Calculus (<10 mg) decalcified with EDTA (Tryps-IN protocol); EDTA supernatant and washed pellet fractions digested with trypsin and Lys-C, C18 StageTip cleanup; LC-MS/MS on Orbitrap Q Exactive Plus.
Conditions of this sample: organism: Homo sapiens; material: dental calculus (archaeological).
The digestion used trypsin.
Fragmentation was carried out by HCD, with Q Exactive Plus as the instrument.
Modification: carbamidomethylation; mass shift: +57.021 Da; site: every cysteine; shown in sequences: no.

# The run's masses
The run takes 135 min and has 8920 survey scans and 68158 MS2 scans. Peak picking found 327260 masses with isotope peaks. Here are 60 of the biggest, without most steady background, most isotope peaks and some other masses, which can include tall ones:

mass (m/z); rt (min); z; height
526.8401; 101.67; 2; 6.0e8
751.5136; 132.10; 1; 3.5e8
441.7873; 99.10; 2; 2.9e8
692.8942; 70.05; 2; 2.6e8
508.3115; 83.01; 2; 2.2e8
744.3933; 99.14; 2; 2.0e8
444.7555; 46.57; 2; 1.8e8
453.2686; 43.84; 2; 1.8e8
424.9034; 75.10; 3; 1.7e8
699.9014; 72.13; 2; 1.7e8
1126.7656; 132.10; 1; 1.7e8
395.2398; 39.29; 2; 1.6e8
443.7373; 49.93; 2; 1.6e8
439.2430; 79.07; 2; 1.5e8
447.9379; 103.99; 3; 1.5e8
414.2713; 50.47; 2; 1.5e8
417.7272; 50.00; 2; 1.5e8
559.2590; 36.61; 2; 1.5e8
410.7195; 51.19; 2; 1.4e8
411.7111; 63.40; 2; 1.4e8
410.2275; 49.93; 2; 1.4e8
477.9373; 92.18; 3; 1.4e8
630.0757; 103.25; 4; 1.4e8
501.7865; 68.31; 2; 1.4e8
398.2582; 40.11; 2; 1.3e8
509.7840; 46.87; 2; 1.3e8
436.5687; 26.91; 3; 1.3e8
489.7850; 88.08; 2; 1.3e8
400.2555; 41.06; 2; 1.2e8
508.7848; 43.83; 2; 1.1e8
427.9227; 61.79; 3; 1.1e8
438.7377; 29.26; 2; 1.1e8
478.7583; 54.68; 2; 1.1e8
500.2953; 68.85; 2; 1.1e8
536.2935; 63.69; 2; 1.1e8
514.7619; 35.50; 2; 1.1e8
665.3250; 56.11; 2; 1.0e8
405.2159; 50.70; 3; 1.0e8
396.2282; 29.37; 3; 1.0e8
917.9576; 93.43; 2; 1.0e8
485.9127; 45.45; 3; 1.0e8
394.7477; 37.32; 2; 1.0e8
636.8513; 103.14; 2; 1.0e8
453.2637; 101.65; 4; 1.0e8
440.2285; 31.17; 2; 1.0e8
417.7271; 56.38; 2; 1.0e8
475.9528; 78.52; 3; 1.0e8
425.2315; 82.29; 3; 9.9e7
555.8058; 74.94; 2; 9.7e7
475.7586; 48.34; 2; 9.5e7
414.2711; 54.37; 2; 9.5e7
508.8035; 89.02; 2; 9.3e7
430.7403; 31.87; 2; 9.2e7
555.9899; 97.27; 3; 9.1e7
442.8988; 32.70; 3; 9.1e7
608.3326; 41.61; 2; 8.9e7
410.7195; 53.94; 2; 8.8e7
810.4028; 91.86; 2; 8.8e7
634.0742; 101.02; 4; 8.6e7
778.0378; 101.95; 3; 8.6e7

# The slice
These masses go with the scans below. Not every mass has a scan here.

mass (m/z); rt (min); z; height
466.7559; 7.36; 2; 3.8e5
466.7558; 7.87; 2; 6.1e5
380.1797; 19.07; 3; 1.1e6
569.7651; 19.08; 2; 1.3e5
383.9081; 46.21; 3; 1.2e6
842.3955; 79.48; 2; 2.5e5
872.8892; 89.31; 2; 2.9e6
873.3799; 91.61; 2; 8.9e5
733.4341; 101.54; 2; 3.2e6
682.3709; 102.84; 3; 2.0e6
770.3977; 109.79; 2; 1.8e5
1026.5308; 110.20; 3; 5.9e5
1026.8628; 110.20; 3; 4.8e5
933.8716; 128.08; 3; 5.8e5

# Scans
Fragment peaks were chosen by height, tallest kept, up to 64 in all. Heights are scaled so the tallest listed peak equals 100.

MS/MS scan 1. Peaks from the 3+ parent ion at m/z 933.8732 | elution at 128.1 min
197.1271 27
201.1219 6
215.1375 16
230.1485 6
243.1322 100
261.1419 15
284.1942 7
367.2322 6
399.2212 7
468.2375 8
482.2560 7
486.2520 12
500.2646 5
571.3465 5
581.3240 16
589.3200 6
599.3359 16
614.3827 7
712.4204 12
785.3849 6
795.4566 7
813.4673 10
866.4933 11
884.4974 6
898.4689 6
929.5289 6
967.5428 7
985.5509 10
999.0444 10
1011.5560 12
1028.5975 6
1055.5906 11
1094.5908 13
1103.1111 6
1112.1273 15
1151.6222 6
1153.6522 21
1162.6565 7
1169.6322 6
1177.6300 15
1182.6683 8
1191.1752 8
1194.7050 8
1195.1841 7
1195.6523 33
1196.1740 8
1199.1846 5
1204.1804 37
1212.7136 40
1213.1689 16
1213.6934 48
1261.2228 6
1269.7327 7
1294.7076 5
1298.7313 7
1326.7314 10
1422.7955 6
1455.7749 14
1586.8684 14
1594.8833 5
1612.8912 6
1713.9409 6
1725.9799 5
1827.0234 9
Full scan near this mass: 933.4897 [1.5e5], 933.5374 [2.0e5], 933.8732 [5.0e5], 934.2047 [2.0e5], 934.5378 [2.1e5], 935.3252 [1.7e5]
Assignment: ALVDSILTATKVPGYVRPDLLTTIEL via the M+1 peak
Reliability: very high, 99%
Competing matches: none in contention
Ions assigned:
  197.1271 internal-VP
  201.1219 internal-SI
  215.1375 internal-LT
  230.1485 internal-TK
  243.1322 y(2)-H2O
  261.1419 y(2)
  284.1942 b(3)
  399.2212 b(4)
  468.2375 b(5)-H2O
  486.2520 b(5)
  581.3240 b(6)-H2O
  599.3359 b(6)
  712.4204 b(7)
  795.4566 b(8)-H2O
  813.4673 b(8)
  866.4933 b(9)-H2O
  884.4974 b(9)
  967.5428 b(10)-H2O
  985.5509 b(10)
  999.0444 b(19) 2+
  1055.5906 b(20) 2+
  1112.1273 b(21) 2+
  1162.6565 b(22) 2+
  1194.7050 b(12)-H2O
  1204.1804 b(23)-H2O 2+
  1212.7136 b(12)
  1213.1689 b(23) 2+
  1261.2228 b(24)-NH3 2+
  1269.7327 y(11)
  1298.7313 y(24)-H2O 2+
  1586.8684 y(14)

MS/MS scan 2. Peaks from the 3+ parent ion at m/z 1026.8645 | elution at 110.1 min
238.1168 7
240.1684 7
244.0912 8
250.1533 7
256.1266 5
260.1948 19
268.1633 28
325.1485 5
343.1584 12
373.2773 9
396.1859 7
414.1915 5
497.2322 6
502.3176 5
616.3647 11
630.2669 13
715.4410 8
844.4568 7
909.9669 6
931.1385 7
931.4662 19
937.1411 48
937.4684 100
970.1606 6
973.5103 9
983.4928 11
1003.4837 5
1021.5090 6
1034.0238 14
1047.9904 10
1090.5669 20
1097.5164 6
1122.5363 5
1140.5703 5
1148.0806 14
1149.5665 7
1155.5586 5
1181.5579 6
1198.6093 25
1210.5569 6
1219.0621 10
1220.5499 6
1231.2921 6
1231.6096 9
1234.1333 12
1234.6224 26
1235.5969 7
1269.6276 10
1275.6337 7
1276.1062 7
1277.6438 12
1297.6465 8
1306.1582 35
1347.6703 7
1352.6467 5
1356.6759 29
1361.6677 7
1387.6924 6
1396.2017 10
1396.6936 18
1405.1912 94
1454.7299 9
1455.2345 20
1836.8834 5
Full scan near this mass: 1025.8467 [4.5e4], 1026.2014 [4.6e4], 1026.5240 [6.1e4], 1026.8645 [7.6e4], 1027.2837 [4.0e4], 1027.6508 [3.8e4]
Assignment: APVPTGSATDLTFTASRETTVEEVNEILK via the M+2 peak
Reliability: very high, 99%
Competing matches: none in contention
Ions assigned:
  238.1168 internal-PTG-H2O
  240.1684 a(3)
  244.0912 internal-NE
  250.1533 b(3)-H2O
  256.1266 internal-PTG
  260.1948 y(2)
  268.1633 b(3)
  325.1485 internal-EVN-H2O
  343.1584 internal-EVN
  373.2773 y(3)
  414.1915 internal-PTGSA
  502.3176 y(4)
  616.3647 y(5)
  715.4410 y(6)
  844.4568 y(7)
  909.9669 y(16) 2+
  970.1606 y(27) 3+
  973.5103 y(8)
  983.4928 y(17) 2+
  1034.0238 y(18) 2+
  1090.5669 y(19) 2+
  1148.0806 y(20) 2+
  1181.5579 b(23) 2+
  1198.6093 y(21) 2+
  1234.1333 y(22) 2+
  1277.6438 y(23) 2+
  1297.6465 y(24)-NH3 2+
  1306.1582 y(24) 2+
  1347.6703 y(25)-H2O 2+
  1352.6467 b(26) 2+
  1356.6759 y(25) 2+
  1396.2017 y(26)-H2O 2+
  1396.6936 y(26)-NH3 2+
  1405.1912 y(26) 2+
  1454.7299 y(27) 2+
  1455.2345 y(27) 2+ isotope

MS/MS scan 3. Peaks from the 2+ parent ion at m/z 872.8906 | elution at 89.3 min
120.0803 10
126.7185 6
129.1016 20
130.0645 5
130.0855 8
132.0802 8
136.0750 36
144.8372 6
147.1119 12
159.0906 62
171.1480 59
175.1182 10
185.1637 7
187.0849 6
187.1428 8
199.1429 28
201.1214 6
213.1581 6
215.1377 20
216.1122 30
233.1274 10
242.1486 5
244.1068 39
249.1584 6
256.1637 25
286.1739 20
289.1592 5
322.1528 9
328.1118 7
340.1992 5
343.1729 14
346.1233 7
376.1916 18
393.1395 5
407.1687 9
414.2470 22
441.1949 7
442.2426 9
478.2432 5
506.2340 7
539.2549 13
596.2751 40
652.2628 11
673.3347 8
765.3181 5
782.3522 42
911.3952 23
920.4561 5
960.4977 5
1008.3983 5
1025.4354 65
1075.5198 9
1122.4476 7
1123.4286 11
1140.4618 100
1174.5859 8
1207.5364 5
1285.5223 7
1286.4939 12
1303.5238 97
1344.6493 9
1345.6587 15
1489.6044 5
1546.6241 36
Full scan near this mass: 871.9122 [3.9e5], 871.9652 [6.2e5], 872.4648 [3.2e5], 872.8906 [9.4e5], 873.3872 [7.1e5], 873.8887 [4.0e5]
Assignment: VVGWYDNEWGYSNR
Reliability: very high, 99%
Competing matches: none in contention
Ions assigned:
  136.0750 Imm-Y
  159.0906 Imm-W
  171.1480 a(2)
  175.1182 y(1)
  199.1429 b(2)
  216.1122 internal-GW-CO
  244.1068 internal-GW
  256.1637 b(3)
  289.1592 y(2)
  343.1729 internal-VGW
  376.1916 y(3)
  393.1395 internal-YDN
  407.1687 internal-GWY
  414.2470 a(4)
  442.2426 b(4)
  506.2340 internal-VGWY
  539.2549 y(4)
  596.2751 y(5)
  652.2628 y(10) 2+
  782.3522 y(6)
  911.3952 y(7)
  1025.4354 y(8)
  1122.4476 y(9)-H2O
  1123.4286 y(9)-NH3
  1140.4618 y(9)
  1285.5223 y(10)-H2O
  1286.4939 y(10)-NH3
  1303.5238 y(10)
  1489.6044 y(11)
  1546.6241 y(12)

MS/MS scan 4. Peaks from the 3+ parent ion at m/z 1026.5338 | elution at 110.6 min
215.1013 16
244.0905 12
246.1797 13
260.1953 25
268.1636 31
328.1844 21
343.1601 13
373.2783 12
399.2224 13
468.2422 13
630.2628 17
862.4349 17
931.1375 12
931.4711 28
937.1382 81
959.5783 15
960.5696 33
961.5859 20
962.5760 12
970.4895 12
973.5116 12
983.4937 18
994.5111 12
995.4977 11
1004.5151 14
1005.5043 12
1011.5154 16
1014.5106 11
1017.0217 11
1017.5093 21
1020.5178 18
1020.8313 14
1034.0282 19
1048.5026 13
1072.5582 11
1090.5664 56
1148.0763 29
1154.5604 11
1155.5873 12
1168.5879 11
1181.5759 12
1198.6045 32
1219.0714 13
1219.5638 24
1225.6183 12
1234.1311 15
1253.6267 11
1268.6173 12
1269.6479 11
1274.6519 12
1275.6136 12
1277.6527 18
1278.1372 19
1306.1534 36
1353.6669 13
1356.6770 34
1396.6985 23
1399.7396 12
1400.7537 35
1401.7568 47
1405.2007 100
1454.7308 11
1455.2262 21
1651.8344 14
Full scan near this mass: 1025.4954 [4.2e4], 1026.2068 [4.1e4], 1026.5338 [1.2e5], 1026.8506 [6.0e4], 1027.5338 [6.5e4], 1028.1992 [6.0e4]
Assignment: APVPTGSATDLTFTASRETTVEEVNEILK via the M+1 peak
Reliability: very high, 99%
Competing matches: none in contention
Ions assigned:
  244.0905 internal-NE
  260.1953 y(2)
  268.1636 b(3)
  343.1601 internal-EVN
  373.2783 y(3)
  937.1382 y(26) 3+
  973.5116 y(8)
  983.4937 y(17) 2+
  1020.5178 prec-NH3 3+
  1034.0282 y(18) 2+
  1090.5664 y(19) 2+
  1148.0763 y(20) 2+
  1181.5759 b(23) 2+
  1198.6045 y(21) 2+
  1225.6183 y(22)-NH3 2+
  1234.1311 y(22) 2+
  1268.6173 y(23)-H2O 2+
  1277.6527 y(23) 2+
  1306.1534 y(24) 2+
  1356.6770 y(25) 2+
  1396.6985 y(26)-NH3 2+
  1405.2007 y(26) 2+
  1454.7308 y(27) 2+
  1455.2262 y(27) 2+ isotope

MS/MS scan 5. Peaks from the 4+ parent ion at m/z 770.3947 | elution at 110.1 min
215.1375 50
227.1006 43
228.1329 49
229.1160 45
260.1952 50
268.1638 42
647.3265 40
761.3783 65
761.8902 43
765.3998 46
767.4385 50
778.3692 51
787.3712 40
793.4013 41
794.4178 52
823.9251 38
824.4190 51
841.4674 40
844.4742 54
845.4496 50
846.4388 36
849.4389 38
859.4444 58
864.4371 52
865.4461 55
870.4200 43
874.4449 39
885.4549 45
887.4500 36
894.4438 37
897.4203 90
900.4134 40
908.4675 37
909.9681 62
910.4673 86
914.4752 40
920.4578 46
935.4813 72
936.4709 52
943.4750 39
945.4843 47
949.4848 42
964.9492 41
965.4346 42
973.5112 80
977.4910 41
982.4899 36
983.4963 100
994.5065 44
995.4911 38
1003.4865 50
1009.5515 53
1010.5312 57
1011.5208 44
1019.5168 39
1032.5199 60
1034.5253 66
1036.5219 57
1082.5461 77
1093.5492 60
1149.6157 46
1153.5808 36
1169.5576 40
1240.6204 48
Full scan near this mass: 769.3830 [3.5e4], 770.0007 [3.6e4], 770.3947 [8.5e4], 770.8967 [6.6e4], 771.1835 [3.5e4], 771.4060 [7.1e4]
Assignment: APVPTGSATDLTFTASRETTVEEVNEILK via the M+2 peak
Reliability: high, 90%
Competing matches: none in contention
Ions assigned:
  260.1952 y(2)
  268.1638 b(3)
  823.9251 y(14) 2+
  844.4742 y(7)
  859.4444 y(15) 2+
  897.4203 b(10)
  909.9681 y(16) 2+
  910.4673 y(16) 2+ isotope
  973.5112 y(8)
  983.4963 y(17) 2+
  1093.5492 b(12)-H2O
  1240.6204 b(13)-H2O

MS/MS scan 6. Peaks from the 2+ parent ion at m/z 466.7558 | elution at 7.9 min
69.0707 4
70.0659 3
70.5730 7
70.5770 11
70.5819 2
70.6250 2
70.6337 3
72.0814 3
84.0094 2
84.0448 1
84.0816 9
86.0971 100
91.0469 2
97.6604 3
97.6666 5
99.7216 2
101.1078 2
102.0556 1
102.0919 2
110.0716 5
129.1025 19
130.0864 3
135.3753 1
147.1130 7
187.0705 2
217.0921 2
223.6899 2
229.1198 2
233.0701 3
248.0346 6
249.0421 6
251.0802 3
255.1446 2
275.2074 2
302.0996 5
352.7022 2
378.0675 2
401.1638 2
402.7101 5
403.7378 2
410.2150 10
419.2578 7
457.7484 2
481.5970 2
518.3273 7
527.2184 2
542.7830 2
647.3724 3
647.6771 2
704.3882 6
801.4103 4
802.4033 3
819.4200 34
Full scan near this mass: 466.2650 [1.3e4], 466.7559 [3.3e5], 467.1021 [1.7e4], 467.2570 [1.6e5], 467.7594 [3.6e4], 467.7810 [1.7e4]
Assignment: IDGEVGSKK
Reliability: very high, 98%
Competing matches: none in contention
Ions assigned:
  72.0814 Imm-V
  84.0448 Imm-E-H2O
  84.0816 Imm-K-NH3
  86.0971 Imm-L/I
  101.1078 Imm-K
  102.0556 Imm-E
  129.1025 y(1)-H2O
  130.0864 y(1)-NH3
  147.1130 y(1)
  187.0705 internal-GE
  229.1198 b(2)
  275.2074 y(2)
  302.0996 internal-DGE
  352.7022 y(7) 2+
  401.1638 internal-DGEV
  410.2150 y(8) 2+
  419.2578 y(4)
  457.7484 prec-H2O 2+
  518.3273 y(5)
  647.3724 y(6)
  704.3882 y(7)
  801.4103 y(8)-H2O
  802.4033 y(8)-NH3
  819.4200 y(8)

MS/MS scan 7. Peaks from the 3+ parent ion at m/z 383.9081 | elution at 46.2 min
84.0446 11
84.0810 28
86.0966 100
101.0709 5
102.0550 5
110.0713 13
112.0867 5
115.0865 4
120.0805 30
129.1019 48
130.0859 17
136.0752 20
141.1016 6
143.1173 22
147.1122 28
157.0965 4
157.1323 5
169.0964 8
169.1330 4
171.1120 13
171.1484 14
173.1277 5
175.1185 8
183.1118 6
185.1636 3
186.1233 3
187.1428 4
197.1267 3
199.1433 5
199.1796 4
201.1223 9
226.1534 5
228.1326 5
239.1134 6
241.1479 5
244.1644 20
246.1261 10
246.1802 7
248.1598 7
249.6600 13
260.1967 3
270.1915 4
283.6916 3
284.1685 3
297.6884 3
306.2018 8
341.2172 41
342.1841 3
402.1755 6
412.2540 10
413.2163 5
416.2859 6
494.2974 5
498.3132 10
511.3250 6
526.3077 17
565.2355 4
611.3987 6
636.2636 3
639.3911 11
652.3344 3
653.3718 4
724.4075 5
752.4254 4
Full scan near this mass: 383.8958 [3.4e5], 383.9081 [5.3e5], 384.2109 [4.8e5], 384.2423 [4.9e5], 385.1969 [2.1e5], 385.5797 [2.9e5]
Assignment: GQRALLVAPPK
Reliability: very high, 99%
Competing matches: none in contention
Ions assigned:
  84.0446 Imm-Q-NH3
  84.0810 Imm-K-NH3
  86.0966 Imm-L/I
  101.0709 Imm-Q
  112.0867 Imm-R-NH3
  129.1019 y(1)-H2O
  130.0859 y(1)-NH3
  147.1122 y(1)
  171.1120 y(3) 2+
  226.1534 y(2)-H2O
  244.1644 y(2)
  341.2172 y(3)
  342.1841 b(3)
  412.2540 y(4)
  494.2974 y(5)-NH3
  498.3132 a(5)
  511.3250 y(5)
  526.3077 b(5)
  611.3987 a(6)
  639.3911 b(6)

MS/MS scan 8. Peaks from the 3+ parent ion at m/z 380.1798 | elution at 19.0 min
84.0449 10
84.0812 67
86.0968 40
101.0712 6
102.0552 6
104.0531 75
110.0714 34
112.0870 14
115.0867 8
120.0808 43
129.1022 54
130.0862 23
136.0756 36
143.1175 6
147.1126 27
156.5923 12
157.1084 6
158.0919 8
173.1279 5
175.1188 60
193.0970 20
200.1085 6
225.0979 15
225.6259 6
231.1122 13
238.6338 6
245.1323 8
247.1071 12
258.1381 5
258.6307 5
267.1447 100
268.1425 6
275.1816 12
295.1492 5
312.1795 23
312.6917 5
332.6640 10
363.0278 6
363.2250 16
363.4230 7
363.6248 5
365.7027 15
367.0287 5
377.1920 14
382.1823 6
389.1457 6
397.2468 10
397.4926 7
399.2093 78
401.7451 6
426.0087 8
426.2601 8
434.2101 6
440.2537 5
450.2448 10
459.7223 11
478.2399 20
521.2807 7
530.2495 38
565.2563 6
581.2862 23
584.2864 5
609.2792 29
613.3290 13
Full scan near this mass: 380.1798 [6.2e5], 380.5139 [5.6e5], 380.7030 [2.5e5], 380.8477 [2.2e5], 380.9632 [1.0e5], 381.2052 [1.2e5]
Assignment: GYRTMMSHR
Reliability: very high, 99%
Competing matches: none in contention
Ions assigned:
  104.0531 Imm-M
  110.0714 Imm-H
  112.0870 Imm-R-NH3
  136.0756 Imm-Y
  156.5923 y(2) 2+
  157.1084 y(1)-H2O
  158.0919 y(1)-NH3
  175.1188 y(1)
  193.0970 a(2)
  200.1085 y(3) 2+
  225.0979 internal-SH
  231.1122 b(4)-NH3 2+
  295.1492 y(2)-NH3
  312.1795 y(2)
  377.1920 b(3)
  382.1823 y(3)-NH3
  399.2093 y(3)
  450.2448 a(4)
  459.7223 y(7) 2+
  478.2399 b(4)
  530.2495 y(4)
  581.2862 a(5)
  609.2792 b(5)

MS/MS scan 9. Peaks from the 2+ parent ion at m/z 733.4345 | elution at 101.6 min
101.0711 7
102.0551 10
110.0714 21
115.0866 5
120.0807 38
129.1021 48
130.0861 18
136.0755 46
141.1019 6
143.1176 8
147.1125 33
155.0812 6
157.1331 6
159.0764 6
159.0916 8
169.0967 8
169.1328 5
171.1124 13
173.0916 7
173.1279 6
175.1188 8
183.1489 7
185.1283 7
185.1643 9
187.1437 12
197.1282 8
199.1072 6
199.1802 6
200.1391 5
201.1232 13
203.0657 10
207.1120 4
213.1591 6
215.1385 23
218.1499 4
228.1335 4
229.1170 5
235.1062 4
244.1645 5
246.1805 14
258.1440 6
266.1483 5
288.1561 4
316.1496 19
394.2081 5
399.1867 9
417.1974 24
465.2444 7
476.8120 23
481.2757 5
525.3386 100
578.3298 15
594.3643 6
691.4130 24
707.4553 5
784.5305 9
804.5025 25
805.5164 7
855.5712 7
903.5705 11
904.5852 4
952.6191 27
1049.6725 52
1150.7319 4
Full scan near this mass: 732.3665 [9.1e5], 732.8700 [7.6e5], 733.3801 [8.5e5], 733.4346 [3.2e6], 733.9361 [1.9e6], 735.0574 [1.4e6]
Assignment: SDITPPAGAAILIVK
Reliability: very high, 99%
Competing matches: none in contention
Ions assigned:
  129.1021 y(1)-H2O
  130.0861 y(1)-NH3
  141.1019 internal-PA-CO
  147.1125 y(1)
  157.1331 internal-AI-CO
  169.0967 internal-PA
  171.1124 internal-TP-CO
  185.1283 internal-AI
  185.1643 internal-IV-CO
  187.1437 internal-IT-CO
  197.1282 internal-IT-H2O
  199.1072 internal-TP
  201.1232 internal-DI-CO
  203.0657 b(2)
  213.1591 internal-IV
  215.1385 internal-IT
  229.1170 internal-DI
  246.1805 y(2)
  266.1483 internal-PPA
  288.1561 a(3)
  316.1496 b(3)
  394.2081 internal-PPAGA
  399.1867 b(4)-H2O
  417.1974 b(4)
  465.2444 internal-PPAGAA
  476.8120 y(10) 2+
  481.2757 internal-PAGAAI
  525.3386 y(11) 2+
  784.5305 y(8)
  855.5712 y(9)
  952.6191 y(10)
  1049.6725 y(11)

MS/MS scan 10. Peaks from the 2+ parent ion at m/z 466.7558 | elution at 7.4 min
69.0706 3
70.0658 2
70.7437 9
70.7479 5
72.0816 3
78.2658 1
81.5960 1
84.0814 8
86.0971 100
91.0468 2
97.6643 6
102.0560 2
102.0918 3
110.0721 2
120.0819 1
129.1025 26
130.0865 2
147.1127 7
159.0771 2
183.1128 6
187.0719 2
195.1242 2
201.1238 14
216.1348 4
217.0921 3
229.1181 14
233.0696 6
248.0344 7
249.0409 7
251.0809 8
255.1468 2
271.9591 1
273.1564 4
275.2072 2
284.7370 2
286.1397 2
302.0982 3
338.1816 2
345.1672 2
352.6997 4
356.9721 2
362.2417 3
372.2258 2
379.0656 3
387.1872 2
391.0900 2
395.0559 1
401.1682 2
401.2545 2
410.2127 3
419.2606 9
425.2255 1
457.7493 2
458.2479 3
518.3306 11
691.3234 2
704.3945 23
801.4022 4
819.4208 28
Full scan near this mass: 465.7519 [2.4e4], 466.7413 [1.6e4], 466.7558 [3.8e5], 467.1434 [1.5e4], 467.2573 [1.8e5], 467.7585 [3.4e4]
The same precursor as scan 6. The peaks in common include that scan's y(1), y(2), y(4), y(5), y(7), y(7) 2+, y(8) and y(8) 2+.
Assignment: IDGEVGSKK
Reliability: very high, 99%
Competing matches: none in contention
Ions assigned:
  72.0816 Imm-V
  84.0814 Imm-K-NH3
  86.0971 Imm-L/I
  102.0560 Imm-E
  129.1025 y(1)-H2O
  130.0865 y(1)-NH3
  147.1127 y(1)
  159.0771 internal-GE-CO
  187.0719 internal-GE
  201.1238 a(2)
  216.1348 internal-SK
  229.1181 b(2)
  255.1468 internal-GSK-H2O
  273.1564 internal-GSK
  275.2072 y(2)
  286.1397 b(3)
  302.0982 internal-DGE
  352.6997 y(7) 2+
  362.2417 y(3)
  372.2258 internal-VGSK
  401.1682 internal-DGEV
  401.2545 y(4)-H2O
  410.2127 y(8) 2+
  419.2606 y(4)
  457.7493 prec-H2O 2+
  458.2479 prec-H2O 2+ isotope
  518.3306 y(5)
  704.3945 y(7)
  801.4022 y(8)-H2O
  819.4208 y(8)

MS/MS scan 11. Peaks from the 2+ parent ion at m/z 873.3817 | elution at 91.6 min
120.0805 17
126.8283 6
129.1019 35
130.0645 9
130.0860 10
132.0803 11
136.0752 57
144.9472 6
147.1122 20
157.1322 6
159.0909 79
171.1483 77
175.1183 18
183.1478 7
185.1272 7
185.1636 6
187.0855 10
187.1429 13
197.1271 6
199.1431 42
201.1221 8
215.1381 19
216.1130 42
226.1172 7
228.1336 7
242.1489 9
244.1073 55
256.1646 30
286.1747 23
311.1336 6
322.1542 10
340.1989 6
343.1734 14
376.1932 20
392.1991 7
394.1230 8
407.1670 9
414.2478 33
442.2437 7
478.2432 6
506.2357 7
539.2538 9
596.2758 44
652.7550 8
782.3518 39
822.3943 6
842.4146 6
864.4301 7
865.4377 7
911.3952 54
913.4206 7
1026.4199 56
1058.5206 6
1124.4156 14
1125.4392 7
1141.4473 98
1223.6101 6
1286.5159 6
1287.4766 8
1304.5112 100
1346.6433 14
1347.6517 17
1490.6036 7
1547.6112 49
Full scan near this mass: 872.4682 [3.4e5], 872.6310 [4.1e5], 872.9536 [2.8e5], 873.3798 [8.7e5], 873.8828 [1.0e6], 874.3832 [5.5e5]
Compared with scan 3, this peptide measures about 0.98 Da heavier. Recurring here: that scan's b(3), b(4), y(1), y(3), y(4), y(5), y(6) and y(7). Moved by the same mass, divided by the ion's charge: that scan's y(8) to 1026.4199, y(9) to 1141.4473, y(10) to 1304.5112, y(10) 2+ to 652.7550, y(11) to 1490.6036.
Assignment: VVGWYDN[+0.9840]EWGYSNR
Reliability: very high, 99%
Competing matches: none in contention
Ions assigned:
  136.0752 Imm-Y
  159.0909 Imm-W
  171.1483 a(2)
  175.1183 y(1)
  199.1431 b(2)
  216.1130 internal-GW-CO
  244.1073 internal-GW
  256.1646 b(3)
  343.1734 internal-VGW
  376.1932 y(3)
  394.1230 internal-YDN[+0.9840]
  407.1670 internal-GWY
  414.2478 a(4)
  442.2437 b(4)
  506.2357 internal-VGWY
  539.2538 y(4)
  596.2758 y(5)
  652.7550 y(10) 2+
  782.3518 y(6)
  911.3952 y(7)
  1026.4199 y(8)
  1124.4156 y(9)-NH3
  1141.4473 y(9)
  1287.4766 y(10)-NH3
  1304.5112 y(10)
  1490.6036 y(11)
  1547.6112 y(12)

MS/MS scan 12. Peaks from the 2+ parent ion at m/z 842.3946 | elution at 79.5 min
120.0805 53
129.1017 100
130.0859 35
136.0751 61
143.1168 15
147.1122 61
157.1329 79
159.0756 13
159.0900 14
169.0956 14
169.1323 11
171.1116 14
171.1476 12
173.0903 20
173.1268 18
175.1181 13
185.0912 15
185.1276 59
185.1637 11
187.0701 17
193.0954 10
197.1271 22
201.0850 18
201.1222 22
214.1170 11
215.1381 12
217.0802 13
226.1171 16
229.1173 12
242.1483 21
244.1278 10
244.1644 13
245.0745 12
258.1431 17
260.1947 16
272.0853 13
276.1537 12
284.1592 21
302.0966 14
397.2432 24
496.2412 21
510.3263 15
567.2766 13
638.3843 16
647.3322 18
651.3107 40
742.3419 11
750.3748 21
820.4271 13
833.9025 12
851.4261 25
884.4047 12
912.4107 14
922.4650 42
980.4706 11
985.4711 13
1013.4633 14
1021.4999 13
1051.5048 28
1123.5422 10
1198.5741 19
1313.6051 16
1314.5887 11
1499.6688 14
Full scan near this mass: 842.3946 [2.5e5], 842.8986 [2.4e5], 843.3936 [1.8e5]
Assignment: ALGEDFEATVGCSTVK
Reliability: very high, 99%
Competing matches: none in contention
Ions assigned:
  120.0805 Imm-F
  129.1017 y(1)-H2O
  130.0859 y(1)-NH3
  147.1122 y(1)
  157.1329 a(2)
  185.1276 b(2)
  242.1483 b(3)
  258.1431 internal-TVG
  302.0966 internal-GED
  651.3107 y(6)
  750.3748 y(7)
  851.4261 y(8)
  922.4650 y(9)
  1051.5048 y(10)
  1198.5741 y(11)
  1313.6051 y(12)
  1499.6688 y(14)

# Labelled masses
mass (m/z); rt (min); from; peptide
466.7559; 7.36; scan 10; IDGEVGSKK
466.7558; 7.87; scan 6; IDGEVGSKK
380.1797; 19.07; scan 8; GYRTMMSHR
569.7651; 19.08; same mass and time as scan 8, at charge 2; GYRTMMSHR
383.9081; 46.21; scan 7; GQRALLVAPPK
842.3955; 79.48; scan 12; ALGEDFEATVGCSTVK
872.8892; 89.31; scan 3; VVGWYDNEWGYSNR
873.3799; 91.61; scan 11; VVGWYDN[+0.9840]EWGYSNR
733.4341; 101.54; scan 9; SDITPPAGAAILIVK
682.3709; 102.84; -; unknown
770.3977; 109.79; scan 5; APVPTGSATDLTFTASRETTVEEVNEILK via the M+2 peak
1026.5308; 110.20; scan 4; APVPTGSATDLTFTASRETTVEEVNEILK via the M+1 peak
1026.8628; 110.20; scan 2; APVPTGSATDLTFTASRETTVEEVNEILK via the M+2 peak
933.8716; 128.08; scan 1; ALVDSILTATKVPGYVRPDLLTTIEL via the M+1 peak